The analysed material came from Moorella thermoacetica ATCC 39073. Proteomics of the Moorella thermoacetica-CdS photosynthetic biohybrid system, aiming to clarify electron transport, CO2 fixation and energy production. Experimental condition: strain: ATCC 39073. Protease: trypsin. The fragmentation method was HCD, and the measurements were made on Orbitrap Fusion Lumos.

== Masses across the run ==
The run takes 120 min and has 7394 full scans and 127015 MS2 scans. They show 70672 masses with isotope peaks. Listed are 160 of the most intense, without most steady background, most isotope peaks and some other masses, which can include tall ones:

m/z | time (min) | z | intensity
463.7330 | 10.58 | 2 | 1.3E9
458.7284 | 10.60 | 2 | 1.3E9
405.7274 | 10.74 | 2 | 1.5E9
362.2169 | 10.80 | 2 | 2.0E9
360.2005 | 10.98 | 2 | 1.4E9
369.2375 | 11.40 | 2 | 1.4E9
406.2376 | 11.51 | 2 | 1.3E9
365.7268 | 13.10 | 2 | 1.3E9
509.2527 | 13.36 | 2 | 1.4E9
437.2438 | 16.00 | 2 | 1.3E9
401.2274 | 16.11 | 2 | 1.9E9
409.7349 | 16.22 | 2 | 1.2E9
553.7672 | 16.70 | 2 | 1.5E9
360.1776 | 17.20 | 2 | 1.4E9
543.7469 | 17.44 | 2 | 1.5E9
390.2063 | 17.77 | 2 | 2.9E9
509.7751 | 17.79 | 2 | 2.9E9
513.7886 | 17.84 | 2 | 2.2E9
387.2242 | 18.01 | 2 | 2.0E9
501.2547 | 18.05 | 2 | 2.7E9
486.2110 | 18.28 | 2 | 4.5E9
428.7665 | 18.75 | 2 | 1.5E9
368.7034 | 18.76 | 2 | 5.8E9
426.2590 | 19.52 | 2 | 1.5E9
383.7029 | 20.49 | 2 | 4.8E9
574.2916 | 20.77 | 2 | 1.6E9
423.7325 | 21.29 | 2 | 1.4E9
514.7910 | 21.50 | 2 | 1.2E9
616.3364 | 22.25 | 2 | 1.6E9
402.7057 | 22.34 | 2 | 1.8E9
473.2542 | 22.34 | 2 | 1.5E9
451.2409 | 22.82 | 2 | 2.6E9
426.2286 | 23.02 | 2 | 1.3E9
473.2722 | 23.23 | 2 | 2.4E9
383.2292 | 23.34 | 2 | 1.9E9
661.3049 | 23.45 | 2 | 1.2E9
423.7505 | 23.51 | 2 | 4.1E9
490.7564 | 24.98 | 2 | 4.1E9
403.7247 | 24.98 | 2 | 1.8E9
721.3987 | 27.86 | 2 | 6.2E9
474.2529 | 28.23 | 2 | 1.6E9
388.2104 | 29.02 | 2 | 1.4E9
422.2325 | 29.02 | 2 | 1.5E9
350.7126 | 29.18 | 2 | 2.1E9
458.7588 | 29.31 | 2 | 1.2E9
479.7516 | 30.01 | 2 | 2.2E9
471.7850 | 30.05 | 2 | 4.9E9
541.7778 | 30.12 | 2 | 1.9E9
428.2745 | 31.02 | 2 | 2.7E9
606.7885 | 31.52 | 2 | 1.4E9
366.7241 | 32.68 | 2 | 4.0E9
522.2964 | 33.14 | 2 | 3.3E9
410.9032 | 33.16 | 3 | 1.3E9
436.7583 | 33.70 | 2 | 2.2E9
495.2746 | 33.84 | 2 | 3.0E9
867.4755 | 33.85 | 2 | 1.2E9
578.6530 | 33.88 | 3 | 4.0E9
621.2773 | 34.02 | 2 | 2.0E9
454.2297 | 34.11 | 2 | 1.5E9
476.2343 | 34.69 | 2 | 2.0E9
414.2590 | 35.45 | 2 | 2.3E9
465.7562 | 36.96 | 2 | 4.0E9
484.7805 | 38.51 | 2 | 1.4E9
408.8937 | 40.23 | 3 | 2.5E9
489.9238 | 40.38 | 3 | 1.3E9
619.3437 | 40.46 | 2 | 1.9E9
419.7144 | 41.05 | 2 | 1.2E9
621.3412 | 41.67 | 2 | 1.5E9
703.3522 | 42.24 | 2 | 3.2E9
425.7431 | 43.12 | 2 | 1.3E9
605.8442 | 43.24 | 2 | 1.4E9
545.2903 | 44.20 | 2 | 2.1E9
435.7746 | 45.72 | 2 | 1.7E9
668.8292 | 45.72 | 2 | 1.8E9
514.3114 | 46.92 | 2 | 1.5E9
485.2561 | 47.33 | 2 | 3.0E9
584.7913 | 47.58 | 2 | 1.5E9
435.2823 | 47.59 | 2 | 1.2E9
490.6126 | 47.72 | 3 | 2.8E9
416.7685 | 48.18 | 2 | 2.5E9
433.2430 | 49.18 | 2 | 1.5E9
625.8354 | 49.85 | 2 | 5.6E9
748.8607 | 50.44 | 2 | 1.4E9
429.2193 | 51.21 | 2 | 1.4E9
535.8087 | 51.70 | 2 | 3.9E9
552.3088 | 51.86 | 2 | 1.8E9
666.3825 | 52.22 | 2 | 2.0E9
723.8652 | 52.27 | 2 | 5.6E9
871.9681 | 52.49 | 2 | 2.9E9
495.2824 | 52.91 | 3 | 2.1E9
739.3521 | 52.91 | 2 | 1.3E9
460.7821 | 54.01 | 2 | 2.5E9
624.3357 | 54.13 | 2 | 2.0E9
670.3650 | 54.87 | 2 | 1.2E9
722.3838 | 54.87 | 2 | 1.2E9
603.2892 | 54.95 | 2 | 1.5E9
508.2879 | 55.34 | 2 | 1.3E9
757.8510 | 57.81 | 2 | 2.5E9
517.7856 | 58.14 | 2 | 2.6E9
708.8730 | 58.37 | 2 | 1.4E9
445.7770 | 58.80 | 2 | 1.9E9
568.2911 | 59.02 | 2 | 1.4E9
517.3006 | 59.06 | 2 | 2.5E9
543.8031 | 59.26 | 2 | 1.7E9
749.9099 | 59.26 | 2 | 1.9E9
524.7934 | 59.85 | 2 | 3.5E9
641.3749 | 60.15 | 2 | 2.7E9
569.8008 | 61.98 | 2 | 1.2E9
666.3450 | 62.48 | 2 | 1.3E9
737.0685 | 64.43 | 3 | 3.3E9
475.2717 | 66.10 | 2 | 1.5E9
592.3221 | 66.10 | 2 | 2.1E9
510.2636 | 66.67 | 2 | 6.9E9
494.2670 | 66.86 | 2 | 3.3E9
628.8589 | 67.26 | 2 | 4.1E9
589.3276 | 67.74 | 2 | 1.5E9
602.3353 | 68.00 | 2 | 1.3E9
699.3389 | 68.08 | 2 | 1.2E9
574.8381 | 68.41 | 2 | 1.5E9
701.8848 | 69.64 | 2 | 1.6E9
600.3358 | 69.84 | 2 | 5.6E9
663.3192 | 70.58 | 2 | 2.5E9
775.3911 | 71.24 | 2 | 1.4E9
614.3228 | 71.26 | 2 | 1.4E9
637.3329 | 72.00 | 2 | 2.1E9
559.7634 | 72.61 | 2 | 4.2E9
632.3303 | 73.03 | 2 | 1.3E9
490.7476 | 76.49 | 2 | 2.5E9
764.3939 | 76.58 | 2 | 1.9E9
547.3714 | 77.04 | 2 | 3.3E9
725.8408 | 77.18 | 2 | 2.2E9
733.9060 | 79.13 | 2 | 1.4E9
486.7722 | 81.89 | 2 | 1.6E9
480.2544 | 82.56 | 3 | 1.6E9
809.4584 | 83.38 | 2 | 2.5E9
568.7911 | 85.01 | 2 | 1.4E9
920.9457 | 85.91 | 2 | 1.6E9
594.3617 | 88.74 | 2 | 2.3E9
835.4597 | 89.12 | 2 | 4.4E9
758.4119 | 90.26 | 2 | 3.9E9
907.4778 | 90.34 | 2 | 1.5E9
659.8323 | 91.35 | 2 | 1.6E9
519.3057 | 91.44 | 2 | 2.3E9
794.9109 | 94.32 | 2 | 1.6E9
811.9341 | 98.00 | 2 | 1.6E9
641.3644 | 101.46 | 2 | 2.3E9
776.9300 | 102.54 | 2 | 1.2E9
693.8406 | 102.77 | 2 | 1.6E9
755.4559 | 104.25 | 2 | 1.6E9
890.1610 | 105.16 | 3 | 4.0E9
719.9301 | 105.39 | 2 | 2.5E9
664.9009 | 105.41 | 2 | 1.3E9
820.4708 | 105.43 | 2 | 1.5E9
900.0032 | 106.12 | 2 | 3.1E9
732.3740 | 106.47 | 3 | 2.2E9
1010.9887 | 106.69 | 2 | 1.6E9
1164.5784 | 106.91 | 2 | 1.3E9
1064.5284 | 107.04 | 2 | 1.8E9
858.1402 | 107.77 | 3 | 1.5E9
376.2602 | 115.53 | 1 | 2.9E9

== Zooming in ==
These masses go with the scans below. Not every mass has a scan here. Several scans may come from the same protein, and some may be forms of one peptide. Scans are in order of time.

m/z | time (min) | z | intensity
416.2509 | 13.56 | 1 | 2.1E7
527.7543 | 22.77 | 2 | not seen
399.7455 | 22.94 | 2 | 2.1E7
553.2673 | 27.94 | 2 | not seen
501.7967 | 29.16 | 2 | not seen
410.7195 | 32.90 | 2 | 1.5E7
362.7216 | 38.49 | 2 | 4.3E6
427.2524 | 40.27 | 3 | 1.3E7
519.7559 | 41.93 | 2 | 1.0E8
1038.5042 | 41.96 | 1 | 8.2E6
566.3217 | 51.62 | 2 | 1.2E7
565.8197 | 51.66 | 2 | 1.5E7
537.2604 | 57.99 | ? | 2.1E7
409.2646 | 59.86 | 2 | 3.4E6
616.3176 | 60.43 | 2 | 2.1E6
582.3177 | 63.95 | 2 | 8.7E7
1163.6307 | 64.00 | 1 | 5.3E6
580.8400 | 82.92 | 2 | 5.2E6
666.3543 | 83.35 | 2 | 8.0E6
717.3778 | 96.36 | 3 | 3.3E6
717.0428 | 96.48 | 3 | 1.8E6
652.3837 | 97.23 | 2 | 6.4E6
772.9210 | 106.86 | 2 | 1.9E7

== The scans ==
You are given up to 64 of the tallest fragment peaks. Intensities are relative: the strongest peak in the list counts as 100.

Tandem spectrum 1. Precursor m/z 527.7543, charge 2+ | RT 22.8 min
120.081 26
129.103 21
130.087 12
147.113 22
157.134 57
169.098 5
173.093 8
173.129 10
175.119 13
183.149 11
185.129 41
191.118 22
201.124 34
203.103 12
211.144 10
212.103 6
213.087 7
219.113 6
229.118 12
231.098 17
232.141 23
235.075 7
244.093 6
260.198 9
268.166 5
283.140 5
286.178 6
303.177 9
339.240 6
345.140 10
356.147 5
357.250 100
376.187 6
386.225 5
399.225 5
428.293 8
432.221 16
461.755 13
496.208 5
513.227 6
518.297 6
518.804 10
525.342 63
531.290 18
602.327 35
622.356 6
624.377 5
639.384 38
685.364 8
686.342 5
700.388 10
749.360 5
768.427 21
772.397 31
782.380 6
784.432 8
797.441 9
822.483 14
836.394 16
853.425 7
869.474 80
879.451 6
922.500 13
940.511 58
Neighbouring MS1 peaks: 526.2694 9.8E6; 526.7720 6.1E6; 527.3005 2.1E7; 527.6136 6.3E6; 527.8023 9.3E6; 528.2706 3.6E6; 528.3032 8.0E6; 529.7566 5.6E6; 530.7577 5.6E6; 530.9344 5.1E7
Fragment ions: 175.12 y1, 232.14 y2, 303.18 y3, 432.22 y4, 531.29 y5, 602.33 y6, 749.36 y7, 836.39 y8, 219.11 b2, 685.36 y7-CH4SO, 772.40 y8-CH4SO, 191.12 a2, 120.08 imm(F)
Proposed sequence: AFSM[+15.9949]AVEAGR
Certainty: 99%

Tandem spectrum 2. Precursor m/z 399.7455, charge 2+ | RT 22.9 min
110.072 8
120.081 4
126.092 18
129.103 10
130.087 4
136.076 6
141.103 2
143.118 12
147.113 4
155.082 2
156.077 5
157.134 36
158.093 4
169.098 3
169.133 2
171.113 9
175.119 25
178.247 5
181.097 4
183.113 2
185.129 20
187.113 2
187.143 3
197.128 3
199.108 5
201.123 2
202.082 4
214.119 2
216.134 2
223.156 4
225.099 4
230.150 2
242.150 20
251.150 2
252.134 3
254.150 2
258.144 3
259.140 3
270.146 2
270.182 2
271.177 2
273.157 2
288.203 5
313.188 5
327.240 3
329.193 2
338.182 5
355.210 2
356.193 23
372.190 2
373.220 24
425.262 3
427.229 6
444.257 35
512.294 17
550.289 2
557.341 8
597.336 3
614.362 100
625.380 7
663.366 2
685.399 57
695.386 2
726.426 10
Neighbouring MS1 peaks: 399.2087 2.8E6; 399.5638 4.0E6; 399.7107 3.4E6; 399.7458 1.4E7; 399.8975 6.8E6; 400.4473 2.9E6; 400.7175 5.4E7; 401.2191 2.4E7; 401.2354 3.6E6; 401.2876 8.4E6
Fragment ions: 175.12 y1, 373.22 y3, 444.26 y4, 557.34 y5, 614.36 y6, 685.40 y7, 185.13 b2, 242.15 b3, 158.09 y1-NH3, 259.14 y2-NH3, 355.21 y3-H2O, 356.19 y3-NH3, 427.23 y4-NH3, 214.12 y4-NH3(2+), 597.34 y6-NH3, 157.13 a2, 141.10 internal AP-CO, 143.12 internal GL-CO, 169.10 internal AP, 171.11 internal GL, 181.10 internal PT-H2O, 199.11 internal PT, 252.13 internal APT-H2O, 270.15 internal APT, 313.19 internal AGLA
Proposed sequence: LAGLAPTR
Certainty: 99%

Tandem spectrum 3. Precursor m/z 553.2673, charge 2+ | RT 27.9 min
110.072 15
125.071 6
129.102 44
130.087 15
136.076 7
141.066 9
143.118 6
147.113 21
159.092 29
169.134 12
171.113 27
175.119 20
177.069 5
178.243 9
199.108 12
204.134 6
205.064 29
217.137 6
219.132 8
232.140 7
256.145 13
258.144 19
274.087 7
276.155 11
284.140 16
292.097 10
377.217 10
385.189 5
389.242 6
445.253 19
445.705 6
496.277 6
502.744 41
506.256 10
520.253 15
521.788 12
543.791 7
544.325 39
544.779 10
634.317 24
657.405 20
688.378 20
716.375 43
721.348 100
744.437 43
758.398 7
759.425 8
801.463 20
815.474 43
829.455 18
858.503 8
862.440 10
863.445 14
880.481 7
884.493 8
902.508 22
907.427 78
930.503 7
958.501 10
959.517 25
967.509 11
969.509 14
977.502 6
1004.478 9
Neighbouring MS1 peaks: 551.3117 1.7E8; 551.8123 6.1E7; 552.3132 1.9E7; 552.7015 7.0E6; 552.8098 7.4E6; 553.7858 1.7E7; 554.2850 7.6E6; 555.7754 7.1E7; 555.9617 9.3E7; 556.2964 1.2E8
Fragment ions: 175.12 y1, 377.22 y3, 506.26 y4, 634.32 y5, 721.35 y6, 907.43 y7, 1004.48 y8, 502.74 y8(2+), 199.11 b2, 385.19 b3, 445.71 y7-NH3(2+), 171.11 a2, 159.09 imm(W)
Proposed sequence: TPWSQETTR
Certainty: 99%

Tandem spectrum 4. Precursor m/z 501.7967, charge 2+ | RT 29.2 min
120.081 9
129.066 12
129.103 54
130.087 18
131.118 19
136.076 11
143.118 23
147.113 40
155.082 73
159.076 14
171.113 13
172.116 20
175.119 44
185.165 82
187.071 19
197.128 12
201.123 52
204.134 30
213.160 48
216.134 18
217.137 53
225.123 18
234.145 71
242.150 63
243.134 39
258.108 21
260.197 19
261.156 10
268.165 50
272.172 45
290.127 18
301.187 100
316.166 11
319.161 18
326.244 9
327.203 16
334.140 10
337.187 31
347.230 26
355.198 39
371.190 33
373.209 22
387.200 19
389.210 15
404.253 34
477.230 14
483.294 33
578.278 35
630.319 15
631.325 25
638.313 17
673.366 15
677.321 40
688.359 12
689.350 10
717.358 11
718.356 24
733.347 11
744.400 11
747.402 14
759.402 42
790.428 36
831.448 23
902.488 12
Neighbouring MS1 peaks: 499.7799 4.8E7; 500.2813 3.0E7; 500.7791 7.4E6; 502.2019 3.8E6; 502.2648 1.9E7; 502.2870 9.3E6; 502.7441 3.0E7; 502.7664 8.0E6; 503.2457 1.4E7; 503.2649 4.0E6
Fragment ions: 147.11 y1, 204.13 y2, 319.16 y3, 477.23 y5, 578.28 y6, 790.43 y8, 213.16 b2, 326.24 b3, 129.10 y1-H2O, 130.09 y1-NH3, 185.17 a2
Proposed sequence: VIIVTGTN[+0.9840]GK
Certainty: 98%

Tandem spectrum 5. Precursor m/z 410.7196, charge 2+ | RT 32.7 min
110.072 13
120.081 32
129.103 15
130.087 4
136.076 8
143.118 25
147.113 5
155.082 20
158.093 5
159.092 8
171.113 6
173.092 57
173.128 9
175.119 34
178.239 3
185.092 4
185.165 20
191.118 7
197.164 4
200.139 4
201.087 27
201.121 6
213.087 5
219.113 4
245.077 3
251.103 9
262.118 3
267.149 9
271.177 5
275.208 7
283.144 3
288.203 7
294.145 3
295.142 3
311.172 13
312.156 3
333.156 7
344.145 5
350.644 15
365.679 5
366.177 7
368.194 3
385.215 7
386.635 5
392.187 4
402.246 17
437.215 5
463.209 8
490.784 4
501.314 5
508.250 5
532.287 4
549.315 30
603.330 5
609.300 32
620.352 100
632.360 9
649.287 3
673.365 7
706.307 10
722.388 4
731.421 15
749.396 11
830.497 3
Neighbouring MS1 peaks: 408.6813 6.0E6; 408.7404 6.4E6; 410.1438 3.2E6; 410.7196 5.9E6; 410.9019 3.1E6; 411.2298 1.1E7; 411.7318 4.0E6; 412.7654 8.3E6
Fragment ions: 175.12 y1, 288.20 y2, 402.25 y3, 549.32 y4, 620.35 y5, 749.40 y6, 201.09 b2, 158.09 y1-NH3, 271.18 y2-NH3, 532.29 y4-NH3, 603.33 y5-NH3, 173.09 a2, 191.12 internal AF-CO, 219.11 internal AF, 262.12 internal FN, 333.16 internal AFN, 120.08 imm(F)
Proposed sequence: AEAFNLR
Certainty: 99%
Likely also present: VITAFDR/2 at m/z 411.23, with 437.22 y3, 508.25 y4, 609.30 y5, 722.39 y6

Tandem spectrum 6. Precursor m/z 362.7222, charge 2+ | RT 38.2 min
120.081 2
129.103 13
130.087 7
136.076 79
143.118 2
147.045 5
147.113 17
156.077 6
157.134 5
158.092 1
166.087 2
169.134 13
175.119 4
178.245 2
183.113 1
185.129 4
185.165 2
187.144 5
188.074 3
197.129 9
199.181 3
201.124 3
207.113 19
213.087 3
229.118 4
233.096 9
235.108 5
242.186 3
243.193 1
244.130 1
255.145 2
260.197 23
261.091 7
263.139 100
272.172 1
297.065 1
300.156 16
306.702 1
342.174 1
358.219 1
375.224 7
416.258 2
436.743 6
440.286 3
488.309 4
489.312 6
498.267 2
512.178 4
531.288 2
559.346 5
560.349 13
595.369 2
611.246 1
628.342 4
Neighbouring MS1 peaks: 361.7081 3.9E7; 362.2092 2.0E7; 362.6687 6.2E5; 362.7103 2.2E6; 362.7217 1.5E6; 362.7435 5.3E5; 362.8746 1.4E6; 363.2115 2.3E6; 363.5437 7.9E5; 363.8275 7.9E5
Fragment ions: 156.08 y1, 255.15 y2, 342.17 y3, 498.27 y5, 199.18 a2
Proposed sequence: ILGVSVH
Certainty: 55%

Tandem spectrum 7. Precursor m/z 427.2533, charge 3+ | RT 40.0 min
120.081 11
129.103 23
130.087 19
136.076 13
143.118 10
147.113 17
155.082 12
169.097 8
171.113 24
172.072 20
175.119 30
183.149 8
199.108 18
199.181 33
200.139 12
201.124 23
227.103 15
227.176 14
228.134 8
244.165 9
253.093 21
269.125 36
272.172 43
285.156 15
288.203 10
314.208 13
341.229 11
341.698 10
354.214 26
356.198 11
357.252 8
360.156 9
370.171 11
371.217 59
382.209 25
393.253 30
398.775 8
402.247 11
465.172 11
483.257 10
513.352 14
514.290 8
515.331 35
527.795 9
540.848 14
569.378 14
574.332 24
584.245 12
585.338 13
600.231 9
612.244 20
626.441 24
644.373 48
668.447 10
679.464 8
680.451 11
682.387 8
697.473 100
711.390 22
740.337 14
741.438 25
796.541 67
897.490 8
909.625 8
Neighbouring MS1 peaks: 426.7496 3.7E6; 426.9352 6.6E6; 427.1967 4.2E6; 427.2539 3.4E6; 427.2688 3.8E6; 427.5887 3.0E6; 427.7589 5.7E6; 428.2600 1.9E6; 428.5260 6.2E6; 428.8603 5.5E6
Fragment ions: 175.12 y1, 574.33 y6, 711.39 y7, 356.20 y7(2+), 897.49 y9, 227.18 b2, 199.18 a2
Proposed sequence: ILGVSVHSVAAAR
Certainty: 90%
Likely also present: TPGNIVAIRPLK/3 at m/z 426.93, with 147.11 y1, 199.11 b2, 357.25 y3, 370.17 b4, 483.26 b5, 513.35 y4, 697.47 y6, 796.54 y7, 909.63 y8

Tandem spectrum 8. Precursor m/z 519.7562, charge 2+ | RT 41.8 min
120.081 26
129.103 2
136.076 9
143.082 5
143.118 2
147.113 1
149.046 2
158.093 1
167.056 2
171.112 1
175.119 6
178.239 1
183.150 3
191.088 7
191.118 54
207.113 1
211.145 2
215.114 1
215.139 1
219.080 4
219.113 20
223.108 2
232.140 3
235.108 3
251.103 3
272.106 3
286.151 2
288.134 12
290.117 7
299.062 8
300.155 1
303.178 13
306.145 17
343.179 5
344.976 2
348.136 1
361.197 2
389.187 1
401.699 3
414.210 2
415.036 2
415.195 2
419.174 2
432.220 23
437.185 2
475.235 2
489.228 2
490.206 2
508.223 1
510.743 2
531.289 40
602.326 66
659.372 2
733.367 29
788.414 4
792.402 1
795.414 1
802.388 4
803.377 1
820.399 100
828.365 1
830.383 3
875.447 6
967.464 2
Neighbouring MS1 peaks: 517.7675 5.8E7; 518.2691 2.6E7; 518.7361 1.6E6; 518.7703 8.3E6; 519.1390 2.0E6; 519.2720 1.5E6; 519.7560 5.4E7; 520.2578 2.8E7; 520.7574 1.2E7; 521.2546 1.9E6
Against scan 1, the neutral mass is about 16.00 Da lighter. Recurring here: that scan's b2, y1, y2, y3, y4, y5 and y6. Shifted by that mass: that scan's y7 to 733.37, y8 to 820.40.
Fragment ions: 175.12 y1, 232.14 y2, 303.18 y3, 432.22 y4, 531.29 y5, 602.33 y6, 733.37 y7, 820.40 y8, 967.46 y9, 219.11 b2, 306.15 b3, 437.19 b4, 508.22 b5, 158.09 y1-NH3, 215.11 y2-NH3, 286.15 y3-NH3, 414.21 y4-H2O, 415.20 y4-NH3, 802.39 y8-H2O, 803.38 y8-NH3, 401.70 y8-H2O(2+), 475.24 y9-H2O(2+), 288.13 b3-H2O, 419.17 b4-H2O, 191.12 a2, 143.12 internal AV-CO, 171.11 internal AV, 207.11 internal FS-CO, 219.08 internal SM, 235.11 internal FS, 272.11 internal SMA-H2O, 290.12 internal SMA, 300.16 internal AVE, 389.19 internal SMAV, 120.08 imm(F)
Proposed sequence: AFSMAVEAGR
Certainty: 99%

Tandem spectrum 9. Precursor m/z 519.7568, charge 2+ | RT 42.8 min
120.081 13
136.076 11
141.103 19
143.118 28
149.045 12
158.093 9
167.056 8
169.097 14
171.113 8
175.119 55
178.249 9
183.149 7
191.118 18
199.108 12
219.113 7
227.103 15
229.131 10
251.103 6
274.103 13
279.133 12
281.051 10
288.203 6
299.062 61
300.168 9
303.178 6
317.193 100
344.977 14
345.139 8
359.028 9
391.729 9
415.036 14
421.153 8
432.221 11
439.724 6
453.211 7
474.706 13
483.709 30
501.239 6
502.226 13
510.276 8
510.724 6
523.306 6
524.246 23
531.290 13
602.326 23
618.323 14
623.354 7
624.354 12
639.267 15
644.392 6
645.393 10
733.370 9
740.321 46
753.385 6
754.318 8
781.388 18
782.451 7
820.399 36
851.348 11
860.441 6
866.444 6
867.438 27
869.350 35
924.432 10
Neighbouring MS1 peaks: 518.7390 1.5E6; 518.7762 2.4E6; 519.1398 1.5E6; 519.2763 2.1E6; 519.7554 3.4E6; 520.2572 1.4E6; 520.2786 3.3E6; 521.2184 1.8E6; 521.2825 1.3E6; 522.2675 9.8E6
The same precursor as scan 8. Recurring here: scan 8's b2, y1, y3, y4, y5, y6, y7 and y8.
Fragment ions: 175.12 y1, 303.18 y3, 432.22 y4, 531.29 y5, 602.33 y6, 733.37 y7, 820.40 y8, 219.11 b2, 158.09 y1-NH3, 191.12 a2, 120.08 imm(F)
Proposed sequence: AFSMAVEAGR
Certainty: 99%

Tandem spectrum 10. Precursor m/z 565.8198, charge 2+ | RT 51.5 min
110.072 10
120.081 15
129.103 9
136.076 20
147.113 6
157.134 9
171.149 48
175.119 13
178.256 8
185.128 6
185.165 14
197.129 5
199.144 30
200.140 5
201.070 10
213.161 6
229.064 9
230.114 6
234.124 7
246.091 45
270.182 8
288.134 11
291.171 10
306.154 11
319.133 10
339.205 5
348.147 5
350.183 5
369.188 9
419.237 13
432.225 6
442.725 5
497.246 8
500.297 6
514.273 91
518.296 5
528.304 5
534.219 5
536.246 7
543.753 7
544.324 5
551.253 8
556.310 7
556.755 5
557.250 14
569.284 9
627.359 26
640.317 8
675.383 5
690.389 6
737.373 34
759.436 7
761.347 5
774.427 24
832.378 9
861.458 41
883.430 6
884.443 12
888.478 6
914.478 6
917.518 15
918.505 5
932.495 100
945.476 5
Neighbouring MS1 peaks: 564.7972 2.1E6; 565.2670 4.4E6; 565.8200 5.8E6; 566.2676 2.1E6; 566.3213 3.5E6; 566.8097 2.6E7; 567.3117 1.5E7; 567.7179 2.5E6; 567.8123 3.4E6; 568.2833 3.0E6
Fragment ions: 175.12 y1, 514.27 y5, 627.36 y6, 774.43 y7, 861.46 y8, 932.50 y9, 199.14 b2, 270.18 b3, 497.25 y5-NH3, 914.48 y9-H2O, 339.21 b4-H2O, 171.15 a2, 120.08 imm(F)
Proposed sequence: VVASFLPGQGR
Certainty: 99%

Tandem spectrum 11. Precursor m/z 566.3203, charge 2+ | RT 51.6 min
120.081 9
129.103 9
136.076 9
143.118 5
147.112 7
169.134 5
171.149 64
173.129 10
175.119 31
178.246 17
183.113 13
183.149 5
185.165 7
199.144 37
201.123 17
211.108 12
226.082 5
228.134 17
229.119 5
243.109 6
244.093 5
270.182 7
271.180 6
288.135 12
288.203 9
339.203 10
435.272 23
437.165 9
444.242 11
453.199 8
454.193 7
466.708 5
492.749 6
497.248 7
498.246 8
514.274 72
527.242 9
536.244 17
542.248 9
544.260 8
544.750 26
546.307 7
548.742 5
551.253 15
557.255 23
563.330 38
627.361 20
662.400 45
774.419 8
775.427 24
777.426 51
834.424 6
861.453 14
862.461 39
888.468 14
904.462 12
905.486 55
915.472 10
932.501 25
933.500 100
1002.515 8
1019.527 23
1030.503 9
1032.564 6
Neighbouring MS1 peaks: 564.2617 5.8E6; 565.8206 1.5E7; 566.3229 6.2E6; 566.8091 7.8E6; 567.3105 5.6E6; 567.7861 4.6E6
Fragment ions: 175.12 y1, 514.27 y5, 627.36 y6, 774.42 y7, 861.45 y8, 932.50 y9, 199.14 b2, 270.18 b3, 497.25 y5-NH3, 915.47 y9-NH3, 339.20 b4-H2O, 171.15 a2, 243.11 internal GQG, 120.08 imm(F), 775.43 y7 isotope, 862.46 y8 isotope, 933.50 y9 isotope
Proposed sequence: VVASFLPGQGR at M+1
Certainty: 99%

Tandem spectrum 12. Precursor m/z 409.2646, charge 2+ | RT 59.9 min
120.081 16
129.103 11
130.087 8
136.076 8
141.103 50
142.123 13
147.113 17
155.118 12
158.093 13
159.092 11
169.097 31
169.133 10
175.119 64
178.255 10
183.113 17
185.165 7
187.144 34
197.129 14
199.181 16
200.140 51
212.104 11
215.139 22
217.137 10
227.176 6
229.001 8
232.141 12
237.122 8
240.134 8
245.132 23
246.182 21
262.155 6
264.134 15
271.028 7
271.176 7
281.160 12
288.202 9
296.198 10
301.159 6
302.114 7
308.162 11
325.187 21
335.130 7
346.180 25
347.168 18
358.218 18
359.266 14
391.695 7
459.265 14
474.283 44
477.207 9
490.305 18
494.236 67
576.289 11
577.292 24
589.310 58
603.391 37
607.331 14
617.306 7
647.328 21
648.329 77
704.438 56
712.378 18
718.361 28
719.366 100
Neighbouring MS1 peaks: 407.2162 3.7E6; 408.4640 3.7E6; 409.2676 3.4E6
Fragment ions: 147.11 y1, 246.18 y2, 359.27 y3, 490.31 y4, 603.39 y5, 704.44 y6, 215.14 b2, 459.27 b4, 129.10 y1-H2O, 130.09 y1-NH3, 197.13 b2-H2O, 187.14 a2
Proposed sequence: ITLMLVK
Certainty: 99%

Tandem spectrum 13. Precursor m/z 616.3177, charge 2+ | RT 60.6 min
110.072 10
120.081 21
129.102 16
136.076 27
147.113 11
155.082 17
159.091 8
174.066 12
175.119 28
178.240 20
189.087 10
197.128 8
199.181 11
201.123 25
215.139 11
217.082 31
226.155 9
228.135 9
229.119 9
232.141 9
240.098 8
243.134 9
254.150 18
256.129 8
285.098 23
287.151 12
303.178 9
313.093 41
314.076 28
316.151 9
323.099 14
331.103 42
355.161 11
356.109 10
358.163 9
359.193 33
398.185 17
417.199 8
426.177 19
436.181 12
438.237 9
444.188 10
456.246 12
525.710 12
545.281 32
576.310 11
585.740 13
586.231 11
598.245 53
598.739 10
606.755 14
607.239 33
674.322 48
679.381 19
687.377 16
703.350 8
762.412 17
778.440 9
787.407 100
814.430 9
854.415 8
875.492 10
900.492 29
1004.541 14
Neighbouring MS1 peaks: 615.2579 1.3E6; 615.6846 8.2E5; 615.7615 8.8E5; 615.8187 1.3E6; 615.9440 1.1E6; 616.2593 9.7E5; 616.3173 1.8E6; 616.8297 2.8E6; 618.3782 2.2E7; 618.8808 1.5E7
Fragment ions: 359.19 y4, 814.43 y9, 217.08 b2, 316.15 b3, 417.20 b4, 189.09 a2
Proposed sequence: SEVTPGTSLPGVS at M+1
Certainty: 60%

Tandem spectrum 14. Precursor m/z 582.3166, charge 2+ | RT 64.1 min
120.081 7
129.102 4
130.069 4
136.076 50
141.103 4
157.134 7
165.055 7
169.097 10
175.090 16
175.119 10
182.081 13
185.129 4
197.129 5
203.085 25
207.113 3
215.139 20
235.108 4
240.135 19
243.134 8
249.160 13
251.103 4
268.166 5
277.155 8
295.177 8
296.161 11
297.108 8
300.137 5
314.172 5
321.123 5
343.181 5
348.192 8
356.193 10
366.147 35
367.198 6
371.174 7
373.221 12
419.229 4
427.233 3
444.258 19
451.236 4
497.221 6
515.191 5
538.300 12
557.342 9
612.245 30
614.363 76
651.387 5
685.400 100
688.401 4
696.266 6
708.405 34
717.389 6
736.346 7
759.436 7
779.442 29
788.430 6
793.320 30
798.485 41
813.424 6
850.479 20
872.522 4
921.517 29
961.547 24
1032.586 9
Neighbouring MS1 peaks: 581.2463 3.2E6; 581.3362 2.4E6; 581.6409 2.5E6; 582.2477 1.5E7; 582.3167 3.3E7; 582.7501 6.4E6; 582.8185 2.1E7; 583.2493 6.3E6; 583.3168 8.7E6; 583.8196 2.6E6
Against scan 2, this peptide measures about 365.14 Da heavier. Recurring here: that scan's y1, y3, y4, y5, y6 and y7.
Fragment ions: 175.12 y1, 373.22 y3, 444.26 y4, 557.34 y5, 614.36 y6, 685.40 y7, 798.49 y8, 961.55 y9, 1032.59 y10, 203.09 b2, 366.15 b3, 356.19 y3-NH3, 427.23 y4-NH3, 175.09 a2, 157.13 internal LA-CO, 185.13 internal LA, 207.11 internal AY-CO, 235.11 internal AY, 249.16 internal YL-CO, 277.16 internal YL, 348.19 internal AYL, 419.23 internal AYLA, 136.08 imm(Y)
Proposed sequence: MAYLAGLAPTR
Certainty: 99%
Likely also present: APAMPPGGGMDY/2 at m/z 582.25, with 169.10 b2, 182.08 y1, 240.14 b3, 297.11 y2, 371.17 b4, 696.27 y7, 736.35 b9, 793.32 y8

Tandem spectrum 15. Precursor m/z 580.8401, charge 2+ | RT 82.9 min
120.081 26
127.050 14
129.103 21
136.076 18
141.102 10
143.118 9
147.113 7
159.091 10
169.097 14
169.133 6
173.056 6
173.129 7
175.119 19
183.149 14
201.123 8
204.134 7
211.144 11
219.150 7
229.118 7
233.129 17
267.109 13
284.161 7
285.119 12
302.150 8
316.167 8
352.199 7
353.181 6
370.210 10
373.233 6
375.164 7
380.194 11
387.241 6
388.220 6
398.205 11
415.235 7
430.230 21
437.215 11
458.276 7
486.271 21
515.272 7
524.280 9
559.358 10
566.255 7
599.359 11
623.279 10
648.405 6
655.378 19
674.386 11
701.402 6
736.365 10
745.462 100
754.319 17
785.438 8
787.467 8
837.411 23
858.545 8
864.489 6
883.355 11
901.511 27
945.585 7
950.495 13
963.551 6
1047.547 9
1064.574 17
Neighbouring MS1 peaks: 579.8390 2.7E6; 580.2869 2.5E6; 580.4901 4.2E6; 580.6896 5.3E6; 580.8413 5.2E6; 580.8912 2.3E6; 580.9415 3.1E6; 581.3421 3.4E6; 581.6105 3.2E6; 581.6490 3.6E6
Fragment ions: 147.11 y1, 648.41 y6, 745.46 y7, 373.23 y7(2+), 858.55 y8, 945.59 y9, 129.10 y1-H2O, 285.12 b4-H2O, 398.21 b5-H2O, 302.15 internal PGF, 415.24 internal LPGF, 486.27 internal PGFLA, 599.36 internal PGFLAL, 120.08 imm(F)
Proposed sequence: GGTSLPGFLALK
Certainty: 90%
Likely also present: IPLTIADFDR/2 at m/z 580.82, with 175.12 y1, 211.14 b2, 437.22 y3, 623.28 y5, 736.37 y6, 837.41 y7, 950.50 y8, 1047.55 y9

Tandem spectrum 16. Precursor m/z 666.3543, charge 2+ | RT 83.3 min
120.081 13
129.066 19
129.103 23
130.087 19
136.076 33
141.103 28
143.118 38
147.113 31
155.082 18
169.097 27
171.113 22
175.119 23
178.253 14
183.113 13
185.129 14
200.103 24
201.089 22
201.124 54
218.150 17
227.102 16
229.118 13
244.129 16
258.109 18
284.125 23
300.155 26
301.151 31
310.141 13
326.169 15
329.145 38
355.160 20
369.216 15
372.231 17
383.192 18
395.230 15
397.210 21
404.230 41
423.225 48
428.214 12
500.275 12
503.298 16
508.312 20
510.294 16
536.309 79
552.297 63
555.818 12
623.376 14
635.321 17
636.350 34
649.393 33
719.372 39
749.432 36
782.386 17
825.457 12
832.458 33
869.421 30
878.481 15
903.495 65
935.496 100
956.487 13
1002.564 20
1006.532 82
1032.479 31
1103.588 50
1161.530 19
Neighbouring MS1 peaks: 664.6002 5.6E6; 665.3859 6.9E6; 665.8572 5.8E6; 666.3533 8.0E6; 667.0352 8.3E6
Fragment ions: 175.12 y1, 636.35 y5, 749.43 y6, 878.48 y7, 935.50 y8, 1006.53 y9, 1103.59 y10, 552.30 y10(2+), 229.12 b2, 326.17 b3, 397.21 b4, 201.12 a2, 369.22 a4, 258.11 internal AGE, 300.16 internal GEL, 355.16 internal PAGE, 136.08 imm(Y)
Proposed sequence: DLPAGELYNLAR
Certainty: 95%
Likely also present: AGAEVALSEVWAK/2 at m/z 665.85, with 129.07 b2, 147.11 y1, 200.10 b3, 218.15 y2, 329.15 b4, 404.23 y3, 428.21 b5, 503.30 y4, 719.37 y6, 832.46 y7, 903.50 y8, 1002.56 y9

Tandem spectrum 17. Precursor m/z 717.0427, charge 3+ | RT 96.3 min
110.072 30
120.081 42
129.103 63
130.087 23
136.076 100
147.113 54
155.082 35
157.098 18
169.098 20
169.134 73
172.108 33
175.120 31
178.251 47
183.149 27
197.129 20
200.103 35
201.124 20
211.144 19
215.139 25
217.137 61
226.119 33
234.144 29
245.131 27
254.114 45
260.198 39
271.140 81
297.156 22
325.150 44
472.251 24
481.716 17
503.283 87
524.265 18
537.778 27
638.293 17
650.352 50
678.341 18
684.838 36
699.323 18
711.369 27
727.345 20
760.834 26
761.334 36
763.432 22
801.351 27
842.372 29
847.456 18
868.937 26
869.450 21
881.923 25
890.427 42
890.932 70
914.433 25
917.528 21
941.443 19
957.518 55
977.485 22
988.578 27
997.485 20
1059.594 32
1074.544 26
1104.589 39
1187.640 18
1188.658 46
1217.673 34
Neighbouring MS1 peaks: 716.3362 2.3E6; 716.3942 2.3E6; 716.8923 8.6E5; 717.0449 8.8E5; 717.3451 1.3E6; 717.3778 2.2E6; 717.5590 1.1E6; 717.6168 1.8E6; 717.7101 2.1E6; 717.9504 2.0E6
Fragment ions: 147.11 y1, 234.14 y2, 503.28 y5, 650.35 y6, 763.43 y7, 957.52 y9, 1104.59 y10, 1217.67 y11, 200.10 b2, 271.14 b3, 129.10 y1-H2O, 130.09 y1-NH3, 254.11 b3-NH3, 325.15 b4-NH3, 638.29 b8-H2O, 801.35 b9-H2O, 914.43 b10-H2O, 684.84 b14-H2O(2+), 172.11 a2, 711.37 p-NH3(3+), 245.13 internal FP, 110.07 imm(H), 120.08 imm(F), 136.08 imm(Y)
Proposed sequence: QAAAAGADYLLFGHIFPTASK
Certainty: 99%

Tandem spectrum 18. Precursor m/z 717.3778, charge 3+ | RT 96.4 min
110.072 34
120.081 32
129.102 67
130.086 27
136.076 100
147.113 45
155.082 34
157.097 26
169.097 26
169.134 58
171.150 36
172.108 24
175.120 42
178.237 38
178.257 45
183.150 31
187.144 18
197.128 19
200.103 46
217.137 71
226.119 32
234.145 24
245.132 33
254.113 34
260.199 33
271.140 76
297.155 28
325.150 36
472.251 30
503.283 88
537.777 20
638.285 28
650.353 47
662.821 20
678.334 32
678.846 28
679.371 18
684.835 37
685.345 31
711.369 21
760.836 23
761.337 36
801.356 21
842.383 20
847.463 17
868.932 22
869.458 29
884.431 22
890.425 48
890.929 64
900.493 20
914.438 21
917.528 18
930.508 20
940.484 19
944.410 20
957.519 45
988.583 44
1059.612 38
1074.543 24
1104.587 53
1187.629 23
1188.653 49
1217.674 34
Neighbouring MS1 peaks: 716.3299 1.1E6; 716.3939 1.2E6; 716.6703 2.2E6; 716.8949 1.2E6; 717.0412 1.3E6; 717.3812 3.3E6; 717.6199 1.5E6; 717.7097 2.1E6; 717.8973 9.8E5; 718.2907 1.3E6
Fragment ions: 147.11 y1, 234.15 y2, 503.28 y5, 650.35 y6, 900.49 y8, 957.52 y9, 1104.59 y10, 1217.67 y11, 200.10 b2, 271.14 b3, 129.10 y1-H2O, 130.09 y1-NH3, 940.48 y9-NH3, 254.11 b3-NH3, 325.15 b4-NH3, 638.29 b8-H2O, 801.36 b9-H2O, 914.44 b10-H2O, 684.84 b14-H2O(2+), 172.11 a2, 711.37 p-NH3(3+), 110.07 imm(H), 120.08 imm(F), 136.08 imm(Y)
Proposed sequence: QAAAAGADYLLFGHIFPTASK at M+1
Certainty: 99%

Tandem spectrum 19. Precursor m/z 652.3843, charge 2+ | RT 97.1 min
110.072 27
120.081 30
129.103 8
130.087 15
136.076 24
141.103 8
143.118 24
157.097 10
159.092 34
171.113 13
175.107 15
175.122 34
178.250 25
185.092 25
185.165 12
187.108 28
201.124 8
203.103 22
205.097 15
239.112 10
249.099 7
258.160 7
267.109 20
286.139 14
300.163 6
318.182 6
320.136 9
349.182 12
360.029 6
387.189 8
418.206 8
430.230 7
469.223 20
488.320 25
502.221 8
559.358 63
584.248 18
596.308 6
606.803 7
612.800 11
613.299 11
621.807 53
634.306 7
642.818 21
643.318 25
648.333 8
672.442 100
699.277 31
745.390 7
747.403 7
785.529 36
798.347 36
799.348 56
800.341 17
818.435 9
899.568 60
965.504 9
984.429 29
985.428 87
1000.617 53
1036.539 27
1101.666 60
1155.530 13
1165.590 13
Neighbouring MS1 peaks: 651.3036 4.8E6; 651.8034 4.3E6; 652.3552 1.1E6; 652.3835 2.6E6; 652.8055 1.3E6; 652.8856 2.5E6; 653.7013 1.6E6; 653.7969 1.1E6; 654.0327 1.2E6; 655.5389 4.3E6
Fragment ions: 175.12 y1, 488.32 y4, 559.36 y5, 672.44 y6, 785.53 y7, 899.57 y8, 1000.62 y9, 1101.67 y10, 203.10 b2, 185.09 b2-H2O, 286.14 b3-H2O, 387.19 b4-H2O, 502.22 b5-NH3, 175.11 a2, 430.23 internal TTNL
Proposed sequence: TTTTNLLASILR
Certainty: 99%
Likely also present: FGIWVDDYMR/2 at m/z 651.30, with 205.10 b2, 318.18 b3, 469.22 y3, 584.25 y4, 699.28 y5, 798.35 y6, 984.43 y7

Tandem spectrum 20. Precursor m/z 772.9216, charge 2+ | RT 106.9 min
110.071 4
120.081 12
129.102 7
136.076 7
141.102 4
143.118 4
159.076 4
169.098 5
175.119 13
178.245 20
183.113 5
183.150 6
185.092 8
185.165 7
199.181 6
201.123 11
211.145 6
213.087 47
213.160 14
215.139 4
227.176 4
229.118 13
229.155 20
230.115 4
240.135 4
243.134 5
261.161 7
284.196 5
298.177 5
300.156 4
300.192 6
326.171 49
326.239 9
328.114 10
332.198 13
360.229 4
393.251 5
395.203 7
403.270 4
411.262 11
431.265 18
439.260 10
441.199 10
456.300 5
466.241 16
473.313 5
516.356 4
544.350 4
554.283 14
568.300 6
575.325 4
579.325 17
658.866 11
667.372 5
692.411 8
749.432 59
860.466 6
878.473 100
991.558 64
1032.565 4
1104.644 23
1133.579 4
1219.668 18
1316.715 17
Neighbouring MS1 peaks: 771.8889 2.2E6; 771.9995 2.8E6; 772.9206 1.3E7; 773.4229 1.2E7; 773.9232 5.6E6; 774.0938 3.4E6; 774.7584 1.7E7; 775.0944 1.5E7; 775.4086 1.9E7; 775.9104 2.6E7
Fragment ions: 175.12 y1, 395.20 y3, 466.24 y4, 579.33 y5, 692.41 y6, 749.43 y7, 878.47 y8, 991.56 y9, 1104.64 y10, 1219.67 y11, 1316.72 y12, 658.87 y12(2+), 229.12 b2, 326.17 b3, 441.20 b4, 554.28 b5, 667.37 b6, 860.47 y8-H2O, 201.12 a2, 298.18 a3, 185.09 internal DP-CO, 199.18 internal LI-CO, 213.09 internal DP, 215.14 internal IE-CO, 227.18 internal LI, 243.13 internal IE, 284.20 internal GLI, 300.16 internal IEG, 328.11 internal DPD, 568.30 internal PDLIE, 136.08 imm(Y)
Proposed sequence: LDPDLIEGLIAGYR
Certainty: 99%

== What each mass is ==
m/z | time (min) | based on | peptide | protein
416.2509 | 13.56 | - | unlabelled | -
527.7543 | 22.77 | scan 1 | AFSM[+15.9949]AVEAGR | thiG
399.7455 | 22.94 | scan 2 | LAGLAPTR | thiG
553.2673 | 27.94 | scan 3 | TPWSQETTR | murT
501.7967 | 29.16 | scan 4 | VIIVTGTN[+0.9840]GK | murT
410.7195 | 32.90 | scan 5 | AEAFNLR | murT
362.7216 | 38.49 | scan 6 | ILGVSVH (uncertain) | thiE, if the peptide is right
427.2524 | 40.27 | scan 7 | ILGVSVHSVAAAR | thiE
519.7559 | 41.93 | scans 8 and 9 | AFSMAVEAGR | thiG
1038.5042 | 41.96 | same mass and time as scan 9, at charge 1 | AFSMAVEAGR | thiG
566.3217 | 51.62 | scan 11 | VVASFLPGQGR at M+1 | murT
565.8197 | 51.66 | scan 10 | VVASFLPGQGR | murT
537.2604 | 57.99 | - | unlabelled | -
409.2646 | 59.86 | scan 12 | ITLMLVK | murT
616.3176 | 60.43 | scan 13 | SEVTPGTSLPGVS at M+1 (uncertain) | murT, if the peptide is right
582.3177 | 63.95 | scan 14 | MAYLAGLAPTR | thiG
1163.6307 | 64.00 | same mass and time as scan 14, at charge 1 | MAYLAGLAPTR | thiG
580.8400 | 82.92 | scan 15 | GGTSLPGFLALK | murT
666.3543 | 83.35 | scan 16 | DLPAGELYNLAR | thiE
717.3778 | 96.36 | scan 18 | QAAAAGADYLLFGHIFPTASK at M+1 | thiE
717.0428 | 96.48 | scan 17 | QAAAAGADYLLFGHIFPTASK | thiE
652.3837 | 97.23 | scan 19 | TTTTNLLASILR | murT
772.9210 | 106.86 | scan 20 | LDPDLIEGLIAGYR | murT

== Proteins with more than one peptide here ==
- Scans 1, 2, 8, 9 and 14: 3 peptides of Thiazole synthase (thiG, Q2RHX4). These scans cover residues 221-241 of its 255 residues.
- Scans 3, 4, 5, 10, 11, 12, 15, 19 and 20: 8 peptides of Lipid II isoglutaminyl synthase (glutamine-hydrolyzing) subunit MurT (murT, Q2RJS8). These scans cover residues 24-49, 51-72, 186-194, 294-311 and 315-321 of its 455 residues. Scan 13 may belong here too.
- Scans 7, 16, 17 and 18: 3 peptides of Thiamine-phosphate synthase (thiE, Q2RL12). These scans cover residues 13-24 and 74-107 of its 178 residues. Scan 6 may belong here too.